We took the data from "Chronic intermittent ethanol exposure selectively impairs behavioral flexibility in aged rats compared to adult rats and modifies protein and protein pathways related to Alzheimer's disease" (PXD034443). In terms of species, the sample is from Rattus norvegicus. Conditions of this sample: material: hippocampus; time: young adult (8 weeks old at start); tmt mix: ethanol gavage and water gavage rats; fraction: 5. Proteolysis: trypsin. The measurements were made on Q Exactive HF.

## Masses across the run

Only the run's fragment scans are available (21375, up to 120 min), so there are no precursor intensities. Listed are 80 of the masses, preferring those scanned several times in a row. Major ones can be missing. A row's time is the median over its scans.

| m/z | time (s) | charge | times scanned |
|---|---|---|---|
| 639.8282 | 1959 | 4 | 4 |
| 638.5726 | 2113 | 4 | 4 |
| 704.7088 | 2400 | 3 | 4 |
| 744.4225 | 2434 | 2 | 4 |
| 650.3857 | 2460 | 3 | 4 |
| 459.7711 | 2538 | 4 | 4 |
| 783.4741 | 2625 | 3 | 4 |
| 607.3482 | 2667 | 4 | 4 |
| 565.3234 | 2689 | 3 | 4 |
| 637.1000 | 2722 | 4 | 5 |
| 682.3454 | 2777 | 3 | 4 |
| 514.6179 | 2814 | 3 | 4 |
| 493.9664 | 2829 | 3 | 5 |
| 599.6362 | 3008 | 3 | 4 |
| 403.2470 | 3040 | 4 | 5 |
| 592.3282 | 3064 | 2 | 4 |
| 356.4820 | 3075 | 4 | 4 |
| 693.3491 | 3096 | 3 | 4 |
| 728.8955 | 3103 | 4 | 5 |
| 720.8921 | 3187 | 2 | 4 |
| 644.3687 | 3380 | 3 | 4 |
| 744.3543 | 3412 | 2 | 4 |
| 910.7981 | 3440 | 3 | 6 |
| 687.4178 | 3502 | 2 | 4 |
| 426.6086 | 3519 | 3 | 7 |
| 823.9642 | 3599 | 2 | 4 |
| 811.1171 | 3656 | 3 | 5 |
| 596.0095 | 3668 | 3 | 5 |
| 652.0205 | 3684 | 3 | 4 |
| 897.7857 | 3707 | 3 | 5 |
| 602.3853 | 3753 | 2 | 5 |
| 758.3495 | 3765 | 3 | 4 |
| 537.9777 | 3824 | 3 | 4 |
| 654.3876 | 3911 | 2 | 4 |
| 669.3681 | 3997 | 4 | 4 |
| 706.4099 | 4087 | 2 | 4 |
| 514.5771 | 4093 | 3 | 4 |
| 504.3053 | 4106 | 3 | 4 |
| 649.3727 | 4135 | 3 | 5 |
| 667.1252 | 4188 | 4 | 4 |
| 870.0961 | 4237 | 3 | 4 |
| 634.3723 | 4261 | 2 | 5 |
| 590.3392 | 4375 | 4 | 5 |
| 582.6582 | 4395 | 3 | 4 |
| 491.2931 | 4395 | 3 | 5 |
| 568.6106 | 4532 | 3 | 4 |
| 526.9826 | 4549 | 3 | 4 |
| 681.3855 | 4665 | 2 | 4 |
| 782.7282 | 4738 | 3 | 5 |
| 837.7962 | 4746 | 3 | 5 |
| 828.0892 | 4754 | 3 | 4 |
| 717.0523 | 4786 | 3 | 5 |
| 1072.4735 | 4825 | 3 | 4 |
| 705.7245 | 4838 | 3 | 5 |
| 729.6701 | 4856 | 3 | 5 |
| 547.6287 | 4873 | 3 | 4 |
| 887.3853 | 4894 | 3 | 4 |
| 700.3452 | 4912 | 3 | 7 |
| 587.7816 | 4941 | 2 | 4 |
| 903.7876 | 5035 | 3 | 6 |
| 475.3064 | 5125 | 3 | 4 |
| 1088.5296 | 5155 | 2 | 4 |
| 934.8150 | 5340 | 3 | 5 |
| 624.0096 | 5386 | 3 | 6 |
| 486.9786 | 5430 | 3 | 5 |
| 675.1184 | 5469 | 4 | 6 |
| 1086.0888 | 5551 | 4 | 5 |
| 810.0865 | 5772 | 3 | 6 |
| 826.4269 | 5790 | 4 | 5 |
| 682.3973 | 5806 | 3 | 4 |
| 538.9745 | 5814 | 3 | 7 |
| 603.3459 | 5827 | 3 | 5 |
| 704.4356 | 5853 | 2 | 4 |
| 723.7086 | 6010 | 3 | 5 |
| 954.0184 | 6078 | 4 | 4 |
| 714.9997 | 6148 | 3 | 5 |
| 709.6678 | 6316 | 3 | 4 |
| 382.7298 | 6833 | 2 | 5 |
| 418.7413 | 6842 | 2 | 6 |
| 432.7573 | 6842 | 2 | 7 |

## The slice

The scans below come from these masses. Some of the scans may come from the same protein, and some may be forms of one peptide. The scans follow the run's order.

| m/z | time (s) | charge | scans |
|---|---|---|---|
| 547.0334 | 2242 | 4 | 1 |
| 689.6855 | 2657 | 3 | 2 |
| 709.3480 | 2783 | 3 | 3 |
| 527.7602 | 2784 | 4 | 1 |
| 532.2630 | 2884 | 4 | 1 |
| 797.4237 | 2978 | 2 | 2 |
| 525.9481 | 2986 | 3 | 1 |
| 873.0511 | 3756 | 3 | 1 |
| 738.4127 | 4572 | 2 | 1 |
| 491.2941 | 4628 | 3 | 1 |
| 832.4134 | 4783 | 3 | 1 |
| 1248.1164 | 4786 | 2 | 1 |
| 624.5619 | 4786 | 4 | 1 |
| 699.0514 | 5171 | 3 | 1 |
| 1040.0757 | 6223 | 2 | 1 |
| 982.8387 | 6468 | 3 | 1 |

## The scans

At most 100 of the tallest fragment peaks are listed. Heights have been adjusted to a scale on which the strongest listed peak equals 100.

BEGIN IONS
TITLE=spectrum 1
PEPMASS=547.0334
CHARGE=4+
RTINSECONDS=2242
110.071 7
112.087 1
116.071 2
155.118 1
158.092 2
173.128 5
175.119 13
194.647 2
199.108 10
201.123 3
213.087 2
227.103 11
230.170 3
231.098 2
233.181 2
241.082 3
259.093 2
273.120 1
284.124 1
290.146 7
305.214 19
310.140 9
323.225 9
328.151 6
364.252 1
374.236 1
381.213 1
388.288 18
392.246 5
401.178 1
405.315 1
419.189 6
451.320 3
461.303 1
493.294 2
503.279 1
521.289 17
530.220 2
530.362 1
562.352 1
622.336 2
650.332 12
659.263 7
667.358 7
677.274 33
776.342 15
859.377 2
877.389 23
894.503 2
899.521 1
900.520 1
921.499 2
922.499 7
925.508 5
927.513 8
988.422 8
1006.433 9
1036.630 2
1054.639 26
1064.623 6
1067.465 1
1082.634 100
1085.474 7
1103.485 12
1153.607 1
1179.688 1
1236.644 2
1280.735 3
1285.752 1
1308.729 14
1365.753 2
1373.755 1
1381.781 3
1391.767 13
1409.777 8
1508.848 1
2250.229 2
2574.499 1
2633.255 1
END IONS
Top hit: [+304.2071]-SEEK[+304.2071]PETVEEEDR - 0.99
Protein: Caytaxin (Atcay, Q1M168)
Annotated peaks:
112.087: imm R-NH3
158.092: y1-NH3
173.128: internal-TV-CO
175.119: y1
199.108: internal-PE-CO
201.123: internal-TV
213.087: internal-ET-H2O
227.103: internal-PE
231.098: internal-ET
241.082: internal-EE-H2O
259.093: internal-EE
273.120: y2-NH3
290.146: y2
305.214: intact tag
310.140: internal-PET-H2O
328.151: internal-PET
364.252: a1
392.246: b1
401.178: y3-H2O
419.189: y3
493.294: a2
503.279: b2-H2O
521.289: b2
530.220: y4-H2O
530.362: internal-K[+304.2071]P
562.352: internal-EK[+304.2071]
622.336: a3
650.332: b3
659.263: y5-H2O
677.274: y5
776.342: y6
859.377: y7-H2O
877.389: y7
988.422: y8-H2O
1006.433: y8
1054.639: a4
1064.623: b4-H2O
1082.634: b4
1085.474: y9-H2O
1103.485: y9
1179.688: b5
1280.735: a6
1308.729: b6
1381.781: a7
1391.767: b7-H2O
1409.777: b7
1508.848: b8

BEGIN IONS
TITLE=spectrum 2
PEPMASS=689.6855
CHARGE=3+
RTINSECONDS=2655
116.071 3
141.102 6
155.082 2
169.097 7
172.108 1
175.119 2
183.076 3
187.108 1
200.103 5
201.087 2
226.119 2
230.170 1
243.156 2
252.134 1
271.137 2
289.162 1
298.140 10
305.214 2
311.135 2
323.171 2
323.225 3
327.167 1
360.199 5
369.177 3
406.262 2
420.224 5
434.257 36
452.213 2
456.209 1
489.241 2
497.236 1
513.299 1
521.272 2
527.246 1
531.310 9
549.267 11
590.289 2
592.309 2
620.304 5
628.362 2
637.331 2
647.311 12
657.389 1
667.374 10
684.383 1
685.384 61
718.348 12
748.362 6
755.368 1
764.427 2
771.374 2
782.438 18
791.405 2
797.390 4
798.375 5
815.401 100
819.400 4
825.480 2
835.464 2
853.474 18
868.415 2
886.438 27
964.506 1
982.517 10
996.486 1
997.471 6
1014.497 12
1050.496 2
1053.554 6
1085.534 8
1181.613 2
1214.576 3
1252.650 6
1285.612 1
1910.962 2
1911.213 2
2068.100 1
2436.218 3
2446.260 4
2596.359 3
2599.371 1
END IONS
Top hit: [+304.2071]-EPPGPAEAQAPAGTEAGGR - 0.99
Protein: Solute carrier family 35, member F3 (Slc35f3, M0RA35)
Annotated peaks:
141.102: internal-PA-CO
155.082: internal-PG
169.097: internal-PA
172.108: internal-AQ-CO
175.119: y1
183.076: internal-AE-H2O
200.103: internal-AQ
201.087: internal-AE
226.119: internal-GPA
252.134: internal-PPG
289.162: y3
298.140: internal-PAE
305.214: intact tag
323.171: internal-PGPA
327.167: internal-PAGT
360.199: y4
369.177: internal-PAEA
406.262: a1
420.224: internal-PPGPA
434.257: b1
452.213: internal-PGPAE
456.209: internal-PAGTE
489.241: y5
497.236: internal-PAEAQ
513.299: b2-H2O
527.246: internal-PAGTEA
531.310: b2
549.267: internal-PPGPAE
590.289: y6
628.362: b3
647.311: y7
657.389: a4
667.374: b4-H2O
685.384: b4
718.348: y8
764.427: b5-H2O
782.438: b5
797.390: y9-H2O
798.375: y9-NH3
815.401: y9
825.480: a6
835.464: b6-H2O
853.474: b6
886.438: y10
964.506: b7-H2O
982.517: b7
996.486: y11-H2O
997.471: y11-NH3
1014.497: y11
1053.554: b8
1085.534: y12
1181.613: b9
1214.576: y13
1252.650: b10
1285.612: y14

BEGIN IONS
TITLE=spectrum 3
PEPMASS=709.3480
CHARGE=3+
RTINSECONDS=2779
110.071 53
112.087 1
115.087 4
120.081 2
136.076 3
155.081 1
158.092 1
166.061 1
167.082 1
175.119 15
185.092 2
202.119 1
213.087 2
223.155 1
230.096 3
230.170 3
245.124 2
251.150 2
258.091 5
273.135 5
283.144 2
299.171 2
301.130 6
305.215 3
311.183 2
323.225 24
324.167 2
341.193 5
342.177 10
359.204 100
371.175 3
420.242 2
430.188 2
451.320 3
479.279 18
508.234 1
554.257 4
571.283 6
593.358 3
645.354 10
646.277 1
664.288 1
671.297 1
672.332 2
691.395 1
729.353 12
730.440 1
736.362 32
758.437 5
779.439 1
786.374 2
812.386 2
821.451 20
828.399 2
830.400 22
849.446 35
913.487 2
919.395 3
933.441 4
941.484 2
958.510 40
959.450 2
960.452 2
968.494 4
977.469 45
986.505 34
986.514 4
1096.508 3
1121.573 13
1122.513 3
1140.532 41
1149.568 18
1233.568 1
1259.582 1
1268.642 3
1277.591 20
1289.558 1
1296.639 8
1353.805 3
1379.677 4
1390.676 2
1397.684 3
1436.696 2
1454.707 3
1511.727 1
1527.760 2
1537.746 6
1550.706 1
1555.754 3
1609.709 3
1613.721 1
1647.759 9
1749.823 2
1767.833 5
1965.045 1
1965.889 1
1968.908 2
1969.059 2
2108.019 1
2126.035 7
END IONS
Top hit: [+304.2071]-SSPC[+57.0215]IHYFTGTPDPSR - 0.99
Protein: Secernin-1 (Scrn1, Q6AY84)
Annotated peaks:
110.071: imm H
112.087: imm R-NH3
120.081: imm F
136.076: imm Y
158.092: y1-NH3
167.082: internal-SP-H2O
175.119: y1
185.092: internal-SP
213.087: internal-PD
223.155: internal-IH-CO
230.096: internal-PC[+57.0215]-CO
245.124: y2-NH3
251.150: internal-IH
258.091: internal-PC[+57.0215]
273.135: internal-HY-CO
301.130: internal-HY
305.215: intact tag
341.193: y3-H2O
342.177: y3-NH3
359.204: y3
371.175: internal-PC[+57.0215]I
479.279: b2
508.234: internal-PC[+57.0215]IH
554.257: y5-NH3
571.283: y5
671.297: internal-PC[+57.0215]IHY
672.332: y6
729.353: y7
736.362: b4
812.386: y8-H2O
821.451: a5
830.400: y8
849.446: b5
958.510: a6
959.450: y9-H2O
968.494: b6-H2O
977.469: y9
986.505: b6
1121.573: a7
1122.513: y10-H2O
1140.532: y10
1149.568: b7
1259.582: y11-H2O
1268.642: a8
1277.591: y11
1296.639: b8
1379.677: b9-H2O
1390.676: y12
1397.684: b9
1436.696: b10-H2O
1454.707: b10
1527.760: a11
1537.746: b11-H2O
1550.706: y13
1555.754: b11
1647.759: y14
1749.823: b13-H2O
1767.833: b13
2126.035: precursor

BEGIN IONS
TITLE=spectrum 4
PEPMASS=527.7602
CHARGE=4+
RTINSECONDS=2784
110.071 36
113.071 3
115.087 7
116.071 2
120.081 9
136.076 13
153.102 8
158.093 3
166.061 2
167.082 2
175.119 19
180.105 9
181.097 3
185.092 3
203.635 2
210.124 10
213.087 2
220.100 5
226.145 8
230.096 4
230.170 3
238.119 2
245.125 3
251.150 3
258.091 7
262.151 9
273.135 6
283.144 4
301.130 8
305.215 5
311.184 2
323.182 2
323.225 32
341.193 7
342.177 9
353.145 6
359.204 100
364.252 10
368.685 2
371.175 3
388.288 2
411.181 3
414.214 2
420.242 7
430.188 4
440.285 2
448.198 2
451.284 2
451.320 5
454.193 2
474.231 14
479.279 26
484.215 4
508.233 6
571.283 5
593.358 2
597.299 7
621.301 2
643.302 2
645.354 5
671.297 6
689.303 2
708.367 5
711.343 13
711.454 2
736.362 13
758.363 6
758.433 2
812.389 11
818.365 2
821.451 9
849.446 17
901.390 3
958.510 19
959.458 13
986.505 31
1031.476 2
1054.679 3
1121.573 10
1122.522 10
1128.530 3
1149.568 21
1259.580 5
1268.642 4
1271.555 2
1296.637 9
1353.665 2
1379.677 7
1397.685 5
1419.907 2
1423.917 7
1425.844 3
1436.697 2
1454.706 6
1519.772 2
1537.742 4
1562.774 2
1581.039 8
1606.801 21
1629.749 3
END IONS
Relative to scan 3, this peptide measures about 18.01 Da lighter. Recurring here: scan 3's b6, b7, b8, b9, b10, y1, y3 and y5. Shifted by that mass: scan 3's b11 to 1537.742, y7 to 711.343, y8 to 812.389, y9 to 959.458, y10 to 1122.522.
Top hit: [+304.2071]-SSPC[+57.0215]IHYFTGT[-18.0106]PDPSR - 0.90
Protein: Secernin-1 (Scrn1, Q6AY84)
Annotated peaks:
110.071: imm H
120.081: imm F
136.076: imm Y
153.102: internal-T[-18.0106]P-CO
158.093: y1-NH3
167.082: internal-SP-H2O
175.119: y1
180.105: y3++
181.097: internal-T[-18.0106]P
185.092: internal-SP
213.087: internal-PD
230.096: internal-PC[+57.0215]-CO
238.119: internal-GT[-18.0106]P
245.125: y2-NH3
251.150: internal-IH
258.091: internal-PC[+57.0215]
262.151: y2
273.135: internal-HY-CO
301.130: internal-HY
305.215: intact tag
341.193: y3-H2O
342.177: y3-NH3
353.145: internal-GT[-18.0106]PD
359.204: y3
364.252: a1
371.175: internal-PC[+57.0215]I
411.181: internal-C[+57.0215]IH
414.214: internal-IHY
448.198: internal-HYF
451.284: a2
474.231: y4
479.279: b2
508.233: internal-PC[+57.0215]IH
571.283: y5
671.297: internal-PC[+57.0215]IHY
708.367: a4
711.343: y7
736.362: b4
812.389: y8
818.365: internal-PC[+57.0215]IHYF
821.451: a5
849.446: b5
958.510: a6
959.458: y9
986.505: b6
1121.573: a7
1122.522: y10
1149.568: b7
1259.580: y11
1268.642: a8
1296.637: b8
1379.677: b9-H2O
1397.685: b9
1436.697: b10-H2O
1454.706: b10
1537.742: b11
1629.749: y14

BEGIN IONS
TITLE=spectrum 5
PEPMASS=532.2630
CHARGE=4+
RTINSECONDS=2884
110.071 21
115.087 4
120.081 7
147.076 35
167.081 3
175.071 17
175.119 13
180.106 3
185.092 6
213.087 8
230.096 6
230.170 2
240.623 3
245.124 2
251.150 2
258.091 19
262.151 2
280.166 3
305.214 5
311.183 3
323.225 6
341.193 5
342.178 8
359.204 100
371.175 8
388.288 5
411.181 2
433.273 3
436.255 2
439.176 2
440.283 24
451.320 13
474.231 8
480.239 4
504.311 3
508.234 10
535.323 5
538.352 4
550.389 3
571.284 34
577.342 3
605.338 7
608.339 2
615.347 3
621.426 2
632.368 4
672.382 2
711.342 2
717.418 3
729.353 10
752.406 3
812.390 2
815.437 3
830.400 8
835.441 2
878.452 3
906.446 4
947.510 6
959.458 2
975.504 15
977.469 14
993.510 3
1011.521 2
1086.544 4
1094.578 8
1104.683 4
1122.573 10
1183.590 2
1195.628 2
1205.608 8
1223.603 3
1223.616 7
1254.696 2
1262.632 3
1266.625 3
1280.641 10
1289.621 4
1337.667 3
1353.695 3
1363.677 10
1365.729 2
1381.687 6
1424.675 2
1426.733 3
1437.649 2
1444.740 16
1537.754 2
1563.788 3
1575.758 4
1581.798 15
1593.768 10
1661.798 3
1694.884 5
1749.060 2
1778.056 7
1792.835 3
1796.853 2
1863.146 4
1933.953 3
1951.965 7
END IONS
Same neutral mass as scan 3, at another charge, but 2 min later. Recurring here: that scan's y1, y3, y5, y7, y8 and y9.
Top hit: [+304.2071]-SSPC[+57.0215]IHYFTGTPDPSR - 0.99
Protein: Secernin-1 (Scrn1, Q6AY84)
Annotated peaks:
110.071: imm H
120.081: imm F
175.119: y1
180.106: y3++
245.124: y2-NH3
262.151: y2
305.214: intact tag
341.193: y3-H2O
342.178: y3-NH3
359.204: y3
371.175: internal-PC[+57.0215]I
411.181: internal-C[+57.0215]IH
474.231: y4
508.234: internal-PC[+57.0215]IH
571.284: y5
711.342: y7-H2O
729.353: y7
812.390: y8-H2O
830.400: y8
959.458: y9-H2O
977.469: y9
1537.754: b11-H2O

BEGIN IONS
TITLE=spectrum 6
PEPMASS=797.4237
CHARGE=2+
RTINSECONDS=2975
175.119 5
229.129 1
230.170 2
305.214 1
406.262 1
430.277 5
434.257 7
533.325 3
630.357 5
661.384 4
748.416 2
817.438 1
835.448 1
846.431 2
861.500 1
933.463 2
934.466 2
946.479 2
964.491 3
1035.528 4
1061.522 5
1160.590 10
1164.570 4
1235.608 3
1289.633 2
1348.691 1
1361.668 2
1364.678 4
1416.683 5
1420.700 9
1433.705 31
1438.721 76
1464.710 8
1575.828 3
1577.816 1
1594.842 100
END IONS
Top hit: [+304.2071]-EVQSSEAEALAR - 0.99
Protein: DIRAS family GTPase 2 (Diras2, A0A8I5ZKR8)
Annotated peaks:
175.119: y1
229.129: y2-NH3
305.214: intact tag
406.262: a1
430.277: y4
434.257: b1
533.325: b2
630.357: y6
661.384: b3
748.416: b4
817.438: b5-H2O
835.448: b5
846.431: y8
933.463: y9
934.466: y9 13C
946.479: b6-H2O
964.491: b6
1035.528: b7
1061.522: y10
1160.590: y11
1164.570: b8
1235.608: b9
1348.691: b10

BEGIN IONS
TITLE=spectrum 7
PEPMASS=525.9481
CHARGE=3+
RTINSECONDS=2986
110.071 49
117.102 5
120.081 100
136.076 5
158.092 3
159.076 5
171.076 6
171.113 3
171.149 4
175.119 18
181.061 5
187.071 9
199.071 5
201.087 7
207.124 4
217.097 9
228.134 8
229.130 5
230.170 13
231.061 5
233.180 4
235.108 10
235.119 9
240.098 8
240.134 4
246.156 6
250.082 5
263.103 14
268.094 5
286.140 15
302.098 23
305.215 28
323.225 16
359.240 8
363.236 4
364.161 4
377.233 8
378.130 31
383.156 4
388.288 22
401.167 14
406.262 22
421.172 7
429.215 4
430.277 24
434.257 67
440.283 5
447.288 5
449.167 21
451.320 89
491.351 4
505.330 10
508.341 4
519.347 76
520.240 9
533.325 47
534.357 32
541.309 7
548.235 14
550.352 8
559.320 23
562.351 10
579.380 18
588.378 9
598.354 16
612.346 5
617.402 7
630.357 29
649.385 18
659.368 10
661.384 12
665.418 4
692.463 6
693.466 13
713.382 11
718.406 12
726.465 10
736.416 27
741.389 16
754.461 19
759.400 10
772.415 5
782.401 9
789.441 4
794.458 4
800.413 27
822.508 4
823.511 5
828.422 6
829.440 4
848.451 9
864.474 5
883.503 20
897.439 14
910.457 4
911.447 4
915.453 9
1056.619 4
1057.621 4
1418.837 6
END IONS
Top hit: [+304.2071]-EVQSS[-18.0106]EAEALAR - 0.45; alternatively [+304.2071]-EVQS[-18.0106]SEAEALAR - 0.35; alternatively [+304.2071]-EVQSSE[-18.0106]AEALAR - 0.05
Protein: DIRAS family GTPase 2 (Diras2, A0A8I5ZKR8)
Annotated peaks for the first candidate:
158.092: y1-NH3
175.119: y1
229.130: y2-NH3
246.156: y2
305.215: intact tag
359.240: y3
401.167: internal-EAEA
406.262: a1
430.277: y4
434.257: b1
505.330: a2
533.325: b2
541.309: y5-H2O
559.320: y5
612.346: y6-H2O
630.357: y6
661.384: b3
741.389: y7-H2O
759.400: y7
800.413: b5-NH3
828.422: y8
897.439: y9-H2O
915.453: y9

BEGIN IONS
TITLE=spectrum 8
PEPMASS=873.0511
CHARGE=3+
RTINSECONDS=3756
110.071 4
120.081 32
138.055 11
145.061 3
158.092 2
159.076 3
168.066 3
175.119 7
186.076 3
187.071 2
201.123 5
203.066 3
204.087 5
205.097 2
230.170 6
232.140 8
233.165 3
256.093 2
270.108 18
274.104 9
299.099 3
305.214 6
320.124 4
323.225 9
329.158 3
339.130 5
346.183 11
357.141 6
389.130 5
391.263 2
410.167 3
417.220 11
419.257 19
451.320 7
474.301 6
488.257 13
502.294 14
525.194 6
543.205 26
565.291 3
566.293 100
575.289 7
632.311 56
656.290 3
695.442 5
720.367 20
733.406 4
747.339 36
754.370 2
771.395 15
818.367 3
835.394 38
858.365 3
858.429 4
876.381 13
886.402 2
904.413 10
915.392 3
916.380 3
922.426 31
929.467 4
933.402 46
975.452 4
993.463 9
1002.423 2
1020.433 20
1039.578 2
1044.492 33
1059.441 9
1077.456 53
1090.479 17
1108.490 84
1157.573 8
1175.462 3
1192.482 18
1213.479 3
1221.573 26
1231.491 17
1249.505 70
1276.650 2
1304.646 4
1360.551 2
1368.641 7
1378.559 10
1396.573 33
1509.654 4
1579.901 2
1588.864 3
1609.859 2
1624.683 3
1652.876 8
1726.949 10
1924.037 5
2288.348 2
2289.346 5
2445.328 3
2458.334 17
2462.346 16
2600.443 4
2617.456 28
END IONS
Top hit: [+304.2071]-NM[+15.9949]PGDSADLFGDGSGEDGSAANGR - 0.99
Protein: Caytaxin (Atcay, Q1M168)
Annotated peaks:
120.081: imm F
145.061: internal-GS
158.092: y1-NH3
159.076: internal-SA
175.119: y1
187.071: internal-AD
203.066: internal-DS
205.097: internal-FG
232.140: y2
256.093: internal-DSA-H2O
270.108: internal-PGD
274.104: internal-DSA
305.214: intact tag
320.124: internal-FGD
329.158: y3-NH3
346.183: y3
357.141: internal-PGDS
389.130: internal-DSAD
391.263: a1
417.220: y4
419.257: b1
488.257: y5
502.294: b2-CH4SO
543.205: internal-PGDSAD
566.293: b2
575.289: y6
632.311: y7
720.367: b4
747.339: y8
771.395: b5-CH4SO
818.367: b5-NH3
835.394: b5
858.365: y9-H2O
858.429: b6-CH4SO
876.381: y9
904.413: b6-H2O
915.392: y10-H2O
916.380: y10-NH3
922.426: b6
929.467: b7-CH4SO
933.402: y10
975.452: b7-H2O
993.463: b7
1002.423: y11-H2O
1020.433: y11
1044.492: b8-CH4SO
1059.441: y12-H2O
1077.456: y12
1090.479: b8-H2O
1108.490: b8
1157.573: b9-CH4SO
1175.462: y13-NH3
1192.482: y13
1221.573: b9
1231.491: y14-H2O
1249.505: y14
1304.646: b10-CH4SO
1368.641: b10
1378.559: y15-H2O
1396.573: y15
1509.654: y16
1624.683: y17

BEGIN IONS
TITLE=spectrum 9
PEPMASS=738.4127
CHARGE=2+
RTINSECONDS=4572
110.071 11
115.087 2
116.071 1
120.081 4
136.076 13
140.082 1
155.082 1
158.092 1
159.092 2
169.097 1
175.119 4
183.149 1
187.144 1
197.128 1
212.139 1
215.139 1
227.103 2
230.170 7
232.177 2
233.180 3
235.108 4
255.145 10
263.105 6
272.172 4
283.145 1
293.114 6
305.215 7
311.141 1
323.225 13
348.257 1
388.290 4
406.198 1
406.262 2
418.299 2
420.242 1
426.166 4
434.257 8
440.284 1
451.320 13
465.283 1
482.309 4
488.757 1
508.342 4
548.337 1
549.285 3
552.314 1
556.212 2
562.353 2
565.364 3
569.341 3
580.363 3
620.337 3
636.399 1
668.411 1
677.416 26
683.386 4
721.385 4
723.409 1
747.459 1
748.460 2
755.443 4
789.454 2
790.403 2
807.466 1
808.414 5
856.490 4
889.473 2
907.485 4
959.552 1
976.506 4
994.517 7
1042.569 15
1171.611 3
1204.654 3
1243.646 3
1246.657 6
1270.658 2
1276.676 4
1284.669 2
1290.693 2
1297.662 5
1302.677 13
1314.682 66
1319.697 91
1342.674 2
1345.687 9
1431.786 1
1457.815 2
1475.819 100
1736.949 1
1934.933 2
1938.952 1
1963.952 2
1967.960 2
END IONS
Top hit: [+304.2071]-EWTSVSPLPR - 0.99
Protein: Kelch repeat and BTB (POZ) domain containing 3 (Predicted), isoform CRA_a (Kbtbd3, A6KQJ4)
Annotated peaks:
158.092: y1-NH3
159.092: imm W
175.119: y1
255.145: y2-NH3
272.172: y2
305.215: intact tag
406.262: a1
434.257: b1
465.283: y4-NH3
482.309: y4
552.314: y5-NH3
569.341: y5
620.337: b2
668.411: y6
721.385: b3
755.443: y7
790.403: b4-H2O
808.414: b4
856.490: y8
889.473: b5-H2O
907.485: b5
976.506: b6-H2O
994.517: b6
1042.569: y9
1204.654: b8
1475.819: precursor

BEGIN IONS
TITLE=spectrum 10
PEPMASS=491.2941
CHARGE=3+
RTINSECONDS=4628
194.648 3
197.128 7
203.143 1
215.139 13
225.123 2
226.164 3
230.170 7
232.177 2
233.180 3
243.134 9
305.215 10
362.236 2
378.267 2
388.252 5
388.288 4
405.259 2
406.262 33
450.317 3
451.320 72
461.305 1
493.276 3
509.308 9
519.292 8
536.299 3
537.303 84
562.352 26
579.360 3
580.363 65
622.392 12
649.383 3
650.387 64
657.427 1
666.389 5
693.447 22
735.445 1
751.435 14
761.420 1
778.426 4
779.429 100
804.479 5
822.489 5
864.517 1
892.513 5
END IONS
Top hit: [+304.2071]-TMLELEK[+304.2071] - 0.99
Protein: Secernin-1 (Scrn1, Q6AY84)
Annotated peaks:
215.139: internal-LE-CO
225.123: internal-LE-H2O
226.164: y1++
243.134: internal-LE
305.215: intact tag
378.267: a1
406.262: b1
451.320: y1
509.308: a2
519.292: b2-H2O
537.303: b2
562.352: y2-H2O
580.363: y2
622.392: a3
650.387: b3
693.447: y3
751.435: a4
761.420: b4-H2O
779.429: b4
804.479: y4-H2O
822.489: y4
864.517: a5
892.513: b5

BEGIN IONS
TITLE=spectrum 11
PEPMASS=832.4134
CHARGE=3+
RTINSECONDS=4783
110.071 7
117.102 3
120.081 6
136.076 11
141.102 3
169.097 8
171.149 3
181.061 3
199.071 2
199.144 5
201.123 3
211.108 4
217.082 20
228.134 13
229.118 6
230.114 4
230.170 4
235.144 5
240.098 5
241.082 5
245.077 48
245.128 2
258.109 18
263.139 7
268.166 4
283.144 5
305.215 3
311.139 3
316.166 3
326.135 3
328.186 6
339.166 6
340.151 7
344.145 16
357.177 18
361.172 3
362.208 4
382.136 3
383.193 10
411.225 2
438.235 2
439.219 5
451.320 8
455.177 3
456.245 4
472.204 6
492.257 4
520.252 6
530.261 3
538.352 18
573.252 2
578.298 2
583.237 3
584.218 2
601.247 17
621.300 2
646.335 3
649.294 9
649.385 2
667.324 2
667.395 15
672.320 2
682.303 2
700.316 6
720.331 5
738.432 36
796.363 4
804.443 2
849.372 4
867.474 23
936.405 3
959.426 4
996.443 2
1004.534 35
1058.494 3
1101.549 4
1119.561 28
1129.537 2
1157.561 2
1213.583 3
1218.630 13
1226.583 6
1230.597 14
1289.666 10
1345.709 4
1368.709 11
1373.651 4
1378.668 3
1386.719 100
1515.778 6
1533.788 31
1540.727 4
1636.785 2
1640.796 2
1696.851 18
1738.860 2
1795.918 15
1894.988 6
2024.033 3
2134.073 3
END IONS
Top hit: DEVQEVVYFPAVDHEAESK[+304.2071] - 0.99
Protein: Secernin-1 (Scrn1, Q6AY84)
Annotated peaks:
110.071: imm H
120.081: imm F
136.076: imm Y
141.102: internal-PA-CO
169.097: internal-PA
171.149: internal-VV-CO
199.144: internal-VV
201.123: internal-EV-CO
211.108: internal-EV-H2O
217.082: a2
228.134: internal-VQ
229.118: internal-EV
230.114: internal-QE-CO
235.144: internal-VY-CO
240.098: internal-QE-H2O
245.077: b2
245.128: internal-FP
258.109: internal-QE
263.139: internal-VY
268.166: internal-PAV
283.144: internal-YF-CO
305.215: intact tag
311.139: internal-YF
316.166: internal-FPA
326.135: b3-H2O
328.186: internal-EVV
339.166: internal-EVQ-H2O
344.145: b3
357.177: internal-EVQ
362.208: internal-VVY
382.136: internal-DHE
383.193: internal-PAVD
451.320: y1
455.177: b4-NH3
456.245: internal-VQEV
472.204: b4
520.252: internal-PAVDH
538.352: y2
573.252: a5
583.237: b5-H2O
584.218: b5-NH3
601.247: b5
649.294: internal-PAVDHE
649.385: y3-H2O
667.395: y3
672.320: a6
682.303: b6-H2O
700.316: b6
738.432: y4
867.474: y5
1004.534: y6
1101.549: y7-H2O
1119.561: y7
1218.630: y8
1289.666: y9
1368.709: y10-H2O
1386.719: y10
1515.778: y11-H2O
1533.788: y11
1696.851: y12
1795.918: y13
1894.988: y14
2024.033: y15
2134.073: y16-H2O

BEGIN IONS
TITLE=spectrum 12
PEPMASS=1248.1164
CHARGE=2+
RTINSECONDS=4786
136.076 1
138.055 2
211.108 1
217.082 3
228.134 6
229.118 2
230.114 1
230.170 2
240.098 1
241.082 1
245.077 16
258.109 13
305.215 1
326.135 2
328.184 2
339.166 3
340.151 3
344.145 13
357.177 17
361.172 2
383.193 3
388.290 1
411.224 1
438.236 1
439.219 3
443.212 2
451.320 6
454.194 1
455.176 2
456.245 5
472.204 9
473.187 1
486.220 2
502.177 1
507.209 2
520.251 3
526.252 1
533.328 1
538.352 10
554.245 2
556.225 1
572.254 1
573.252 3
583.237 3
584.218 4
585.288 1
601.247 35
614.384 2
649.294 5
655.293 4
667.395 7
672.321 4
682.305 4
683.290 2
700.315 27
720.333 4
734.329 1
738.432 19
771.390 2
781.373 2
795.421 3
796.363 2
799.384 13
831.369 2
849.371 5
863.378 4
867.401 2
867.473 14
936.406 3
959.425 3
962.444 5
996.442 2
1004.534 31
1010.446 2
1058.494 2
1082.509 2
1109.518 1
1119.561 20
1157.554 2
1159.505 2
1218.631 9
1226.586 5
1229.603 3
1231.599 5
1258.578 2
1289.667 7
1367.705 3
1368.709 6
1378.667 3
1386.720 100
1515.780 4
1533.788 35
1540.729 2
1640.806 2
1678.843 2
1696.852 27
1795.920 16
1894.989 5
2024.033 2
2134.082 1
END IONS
The same neutral mass as scan 11, at another charge and at about the same time. The peaks in common include scan 11's y8, y9, y10, y11, y12, y13, y14 and y15.
Top hit: DEVQEVVYFPAVDHEAESK[+304.2071] - 0.99
Protein: Secernin-1 (Scrn1, Q6AY84)
Annotated peaks:
136.076: imm Y
211.108: internal-EV-H2O
217.082: a2
228.134: internal-VQ
229.118: internal-EV
230.114: internal-QE-CO
240.098: internal-QE-H2O
245.077: b2
258.109: internal-QE
305.215: intact tag
326.135: b3-H2O
339.166: internal-EVQ-H2O
344.145: b3
357.177: internal-EVQ
383.193: internal-PAVD
451.320: y1
454.194: b4-H2O
455.176: b4-NH3
456.245: internal-VQEV
472.204: b4
486.220: internal-EVQE
520.251: internal-PAVDH
538.352: y2
573.252: a5
583.237: b5-H2O
584.218: b5-NH3
601.247: b5
649.294: internal-PAVDHE
667.395: y3
672.321: a6
682.305: b6-H2O
683.290: b6-NH3
700.315: b6
738.432: y4
771.390: a7
781.373: b7-H2O
799.384: b7
867.473: y5
962.444: b8
1004.534: y6
1109.518: b9
1119.561: y7
1218.631: y8
1289.667: y9
1368.709: y10-H2O
1386.720: y10
1515.780: y11-H2O
1533.788: y11
1678.843: y12-H2O
1696.852: y12
1795.920: y13
1894.989: y14
2024.033: y15
2134.082: y16-H2O

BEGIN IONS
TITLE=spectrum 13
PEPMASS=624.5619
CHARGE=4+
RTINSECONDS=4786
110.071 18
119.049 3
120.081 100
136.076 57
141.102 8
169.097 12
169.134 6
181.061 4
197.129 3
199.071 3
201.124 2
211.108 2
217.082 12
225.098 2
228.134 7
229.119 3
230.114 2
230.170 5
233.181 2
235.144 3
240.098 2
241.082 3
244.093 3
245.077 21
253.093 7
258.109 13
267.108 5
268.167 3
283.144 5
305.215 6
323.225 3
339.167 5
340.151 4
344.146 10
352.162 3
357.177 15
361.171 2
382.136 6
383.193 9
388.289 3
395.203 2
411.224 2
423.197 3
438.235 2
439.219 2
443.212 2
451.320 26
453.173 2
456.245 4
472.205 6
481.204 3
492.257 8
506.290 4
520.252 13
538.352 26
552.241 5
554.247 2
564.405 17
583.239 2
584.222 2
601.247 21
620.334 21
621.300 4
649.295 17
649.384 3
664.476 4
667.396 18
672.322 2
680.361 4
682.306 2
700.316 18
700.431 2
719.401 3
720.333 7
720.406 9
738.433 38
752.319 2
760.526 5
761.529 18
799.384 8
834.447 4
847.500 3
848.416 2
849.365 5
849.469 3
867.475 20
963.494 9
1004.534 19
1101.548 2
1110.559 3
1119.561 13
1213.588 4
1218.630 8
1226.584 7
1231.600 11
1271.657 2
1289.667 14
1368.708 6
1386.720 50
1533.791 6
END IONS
Same neutral mass as scan 11, at another charge and at about the same time. Recurring here: scan 11's y4, y5, y6, y7, y8, y9, y10 and y11.
Top hit: DEVQEVVYFPAVDHEAESK[+304.2071] - 0.99
Protein: Secernin-1 (Scrn1, Q6AY84)
Annotated peaks:
110.071: imm H
120.081: imm F
136.076: imm Y
141.102: internal-PA-CO
169.097: internal-PA
201.124: internal-EV-CO
211.108: internal-EV-H2O
217.082: a2
225.098: internal-DH-CO
228.134: internal-VQ
229.119: internal-EV
230.114: internal-QE-CO
240.098: internal-QE-H2O
245.077: b2
253.093: internal-DH
258.109: internal-QE
267.108: internal-HE
268.167: internal-PAV
305.215: intact tag
339.167: internal-EVQ-H2O
344.146: b3
352.162: internal-VDH
357.177: internal-EVQ
382.136: internal-DHE
383.193: internal-PAVD
423.197: internal-AVDH
451.320: y1
453.173: internal-DHEA
456.245: internal-VQEV
472.205: b4
481.204: internal-VDHE
520.252: internal-PAVDH
538.352: y2
583.239: b5-H2O
584.222: b5-NH3
601.247: b5
649.295: internal-PAVDHE
649.384: y3-H2O
667.396: y3
672.322: a6
682.306: b6-H2O
700.316: b6
738.433: y4
799.384: b7
849.469: y5-H2O
867.475: y5
1004.534: y6
1101.548: y7-H2O
1119.561: y7
1218.630: y8
1271.657: y9-H2O
1289.667: y9
1368.708: y10-H2O
1386.720: y10
1533.791: y11

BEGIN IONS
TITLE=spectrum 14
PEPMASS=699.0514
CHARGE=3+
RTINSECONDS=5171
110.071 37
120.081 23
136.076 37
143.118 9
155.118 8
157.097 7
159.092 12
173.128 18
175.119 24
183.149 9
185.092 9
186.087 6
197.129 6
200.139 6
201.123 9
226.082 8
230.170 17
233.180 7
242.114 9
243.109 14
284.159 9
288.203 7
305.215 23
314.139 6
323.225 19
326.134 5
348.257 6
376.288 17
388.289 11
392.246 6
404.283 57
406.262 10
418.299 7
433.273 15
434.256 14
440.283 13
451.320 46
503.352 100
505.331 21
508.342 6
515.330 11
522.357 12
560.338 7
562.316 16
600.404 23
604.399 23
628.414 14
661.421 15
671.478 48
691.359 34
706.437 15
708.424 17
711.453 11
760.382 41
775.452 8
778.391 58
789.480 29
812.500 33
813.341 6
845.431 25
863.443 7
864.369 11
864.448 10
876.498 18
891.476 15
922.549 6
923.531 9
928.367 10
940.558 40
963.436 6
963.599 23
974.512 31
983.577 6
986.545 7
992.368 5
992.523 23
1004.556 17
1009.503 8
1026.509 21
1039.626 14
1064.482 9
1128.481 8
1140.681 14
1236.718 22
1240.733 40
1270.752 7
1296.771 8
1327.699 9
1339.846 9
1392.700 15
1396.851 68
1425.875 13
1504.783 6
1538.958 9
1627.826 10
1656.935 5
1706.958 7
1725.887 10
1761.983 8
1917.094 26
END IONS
Top hit: [+304.2071]-QEESITVQTM[+15.9949]INILR - 0.99
Protein: Secernin-1 (Scrn1, Q6AY84)
Annotated peaks:
175.119: y1
288.203: y2
305.215: intact tag
433.273: b1
515.330: y4
562.316: b2
628.414: y5
691.359: b3
711.453: y6-CH4SO
760.382: b4-H2O
775.452: y6
778.391: b4
812.500: y7-CH4SO
876.498: y7
891.476: b5
940.558: y8-CH4SO
974.512: b6-H2O
986.545: y8-H2O
992.523: b6
1004.556: y8
1039.626: y9-CH4SO
1140.681: y10-CH4SO

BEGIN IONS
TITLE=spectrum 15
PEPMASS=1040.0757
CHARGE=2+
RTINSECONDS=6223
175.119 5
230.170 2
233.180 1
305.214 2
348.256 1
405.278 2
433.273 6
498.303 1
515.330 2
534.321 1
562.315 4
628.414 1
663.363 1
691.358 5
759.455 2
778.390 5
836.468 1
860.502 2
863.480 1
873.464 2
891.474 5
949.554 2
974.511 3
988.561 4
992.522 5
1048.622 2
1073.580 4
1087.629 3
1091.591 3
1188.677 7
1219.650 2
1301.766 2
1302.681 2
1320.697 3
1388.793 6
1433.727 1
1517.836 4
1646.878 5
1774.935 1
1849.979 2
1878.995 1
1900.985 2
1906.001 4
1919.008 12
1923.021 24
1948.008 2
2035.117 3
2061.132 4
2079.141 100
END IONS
Compared with scan 14, this peptide measures about 16.00 Da lighter. Shared peaks include that scan's b2, b3, b4, b5, b6, y1, y4 and y5. Moved by the same mass: that scan's y6 to 759.455, y7 to 860.502, y8 to 988.561.
Top hit: [+304.2071]-QEESITVQTMINILR - 0.99
Protein: Secernin-1 (Scrn1, Q6AY84)
Annotated peaks:
175.119: y1
305.214: intact tag
405.278: a1
433.273: b1
498.303: y4-NH3
515.330: y4
534.321: a2
562.315: b2
628.414: y5
663.363: a3
691.358: b3
759.455: y6
778.390: b4
860.502: y7
863.480: a5
873.464: b5-H2O
891.474: b5
974.511: b6-H2O
988.561: y8
992.522: b6
1073.580: b7-H2O
1087.629: y9
1091.591: b7
1188.677: y10
1219.650: b8
1301.766: y11
1302.681: b9-H2O
1320.697: b9
1388.793: y12
1433.727: b10-H2O
1517.836: y13
1646.878: y14
1774.935: b13-NH3
2079.141: precursor

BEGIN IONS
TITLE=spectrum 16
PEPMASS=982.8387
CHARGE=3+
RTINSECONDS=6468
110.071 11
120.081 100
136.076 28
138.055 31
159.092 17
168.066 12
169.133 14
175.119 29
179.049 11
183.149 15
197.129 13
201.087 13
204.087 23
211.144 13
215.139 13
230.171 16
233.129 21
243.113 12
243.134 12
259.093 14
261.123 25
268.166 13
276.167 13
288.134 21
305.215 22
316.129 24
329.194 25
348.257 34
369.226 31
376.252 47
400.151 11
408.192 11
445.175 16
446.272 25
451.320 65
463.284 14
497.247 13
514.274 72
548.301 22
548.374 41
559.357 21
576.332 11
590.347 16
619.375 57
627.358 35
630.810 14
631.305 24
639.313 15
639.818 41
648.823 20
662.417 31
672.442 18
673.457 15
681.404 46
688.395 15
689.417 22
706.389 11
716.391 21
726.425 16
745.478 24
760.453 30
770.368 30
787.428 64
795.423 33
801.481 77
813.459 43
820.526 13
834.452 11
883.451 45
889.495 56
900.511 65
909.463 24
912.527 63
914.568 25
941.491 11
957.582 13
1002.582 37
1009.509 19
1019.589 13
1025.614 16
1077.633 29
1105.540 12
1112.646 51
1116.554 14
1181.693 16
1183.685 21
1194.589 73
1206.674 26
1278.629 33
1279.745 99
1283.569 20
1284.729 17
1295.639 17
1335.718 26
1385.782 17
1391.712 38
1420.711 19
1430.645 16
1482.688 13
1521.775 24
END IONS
Top hit: [+304.2071]-ASGVC[+47.9847]IDSESFLTTASIVSVLPQNR - 0.90
Protein: Secernin-1 (Scrn1, Q6AY84)
Annotated peaks:
120.081: imm F
175.119: y1
305.215: intact tag
348.257: a1
376.252: b1
463.284: b2
497.247: y4-NH3
514.274: y4
619.375: b4
627.358: y5
726.425: y6
770.368: b5
813.459: y7
883.451: b6
912.527: y8
1025.614: y9
1112.646: y10
1183.685: y11
1283.569: b10-H2O
1284.729: y12
1385.782: y13
1430.645: b11-H2O

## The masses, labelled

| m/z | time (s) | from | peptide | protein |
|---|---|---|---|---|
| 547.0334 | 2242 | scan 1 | [+304.2071]-SEEK[+304.2071]PETVEEEDR | Atcay |
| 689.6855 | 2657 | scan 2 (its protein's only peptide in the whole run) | [+304.2071]-EPPGPAEAQAPAGTEAGGR | Slc35f3 (rests on one peptide) |
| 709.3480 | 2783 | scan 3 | [+304.2071]-SSPC[+57.0215]IHYFTGTPDPSR | Scrn1 |
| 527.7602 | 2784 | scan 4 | [+304.2071]-SSPC[+57.0215]IHYFTGT[-18.0106]PDPSR | Scrn1 |
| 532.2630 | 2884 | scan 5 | [+304.2071]-SSPC[+57.0215]IHYFTGTPDPSR | Scrn1 |
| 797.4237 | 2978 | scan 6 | [+304.2071]-EVQSSEAEALAR | Diras2 |
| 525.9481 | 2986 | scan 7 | [+304.2071]-EVQSS[-18.0106]EAEALAR (site uncertain) | Diras2 |
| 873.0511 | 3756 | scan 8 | [+304.2071]-NM[+15.9949]PGDSADLFGDGSGEDGSAANGR | Atcay |
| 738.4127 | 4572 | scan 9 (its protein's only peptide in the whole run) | [+304.2071]-EWTSVSPLPR | Kbtbd3 (rests on one peptide) |
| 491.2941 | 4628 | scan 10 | [+304.2071]-TMLELEK[+304.2071] | Scrn1 |
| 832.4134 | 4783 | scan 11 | DEVQEVVYFPAVDHEAESK[+304.2071] | Scrn1 |
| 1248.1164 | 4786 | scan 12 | DEVQEVVYFPAVDHEAESK[+304.2071] | Scrn1 |
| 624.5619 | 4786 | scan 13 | DEVQEVVYFPAVDHEAESK[+304.2071] | Scrn1 |
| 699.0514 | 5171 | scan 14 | [+304.2071]-QEESITVQTM[+15.9949]INILR | Scrn1 |
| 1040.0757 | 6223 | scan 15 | [+304.2071]-QEESITVQTMINILR | Scrn1 |
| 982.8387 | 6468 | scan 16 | [+304.2071]-ASGVC[+47.9847]IDSESFLTTASIVSVLPQNR | Scrn1 |

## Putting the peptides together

- Scans 1 and 8: 2 peptides of Caytaxin (Atcay, Q1M168). These scans cover residues 129-152 and 347-359 of its 372 residues.
- Scans 3, 4, 5, 10, 11, 12, 13, 14, 15 and 16: 5 peptides of Secernin-1 (Scrn1, Q6AY84). These scans cover residues 33-51, 245-259, 262-302 and 371-377 of its 414 residues.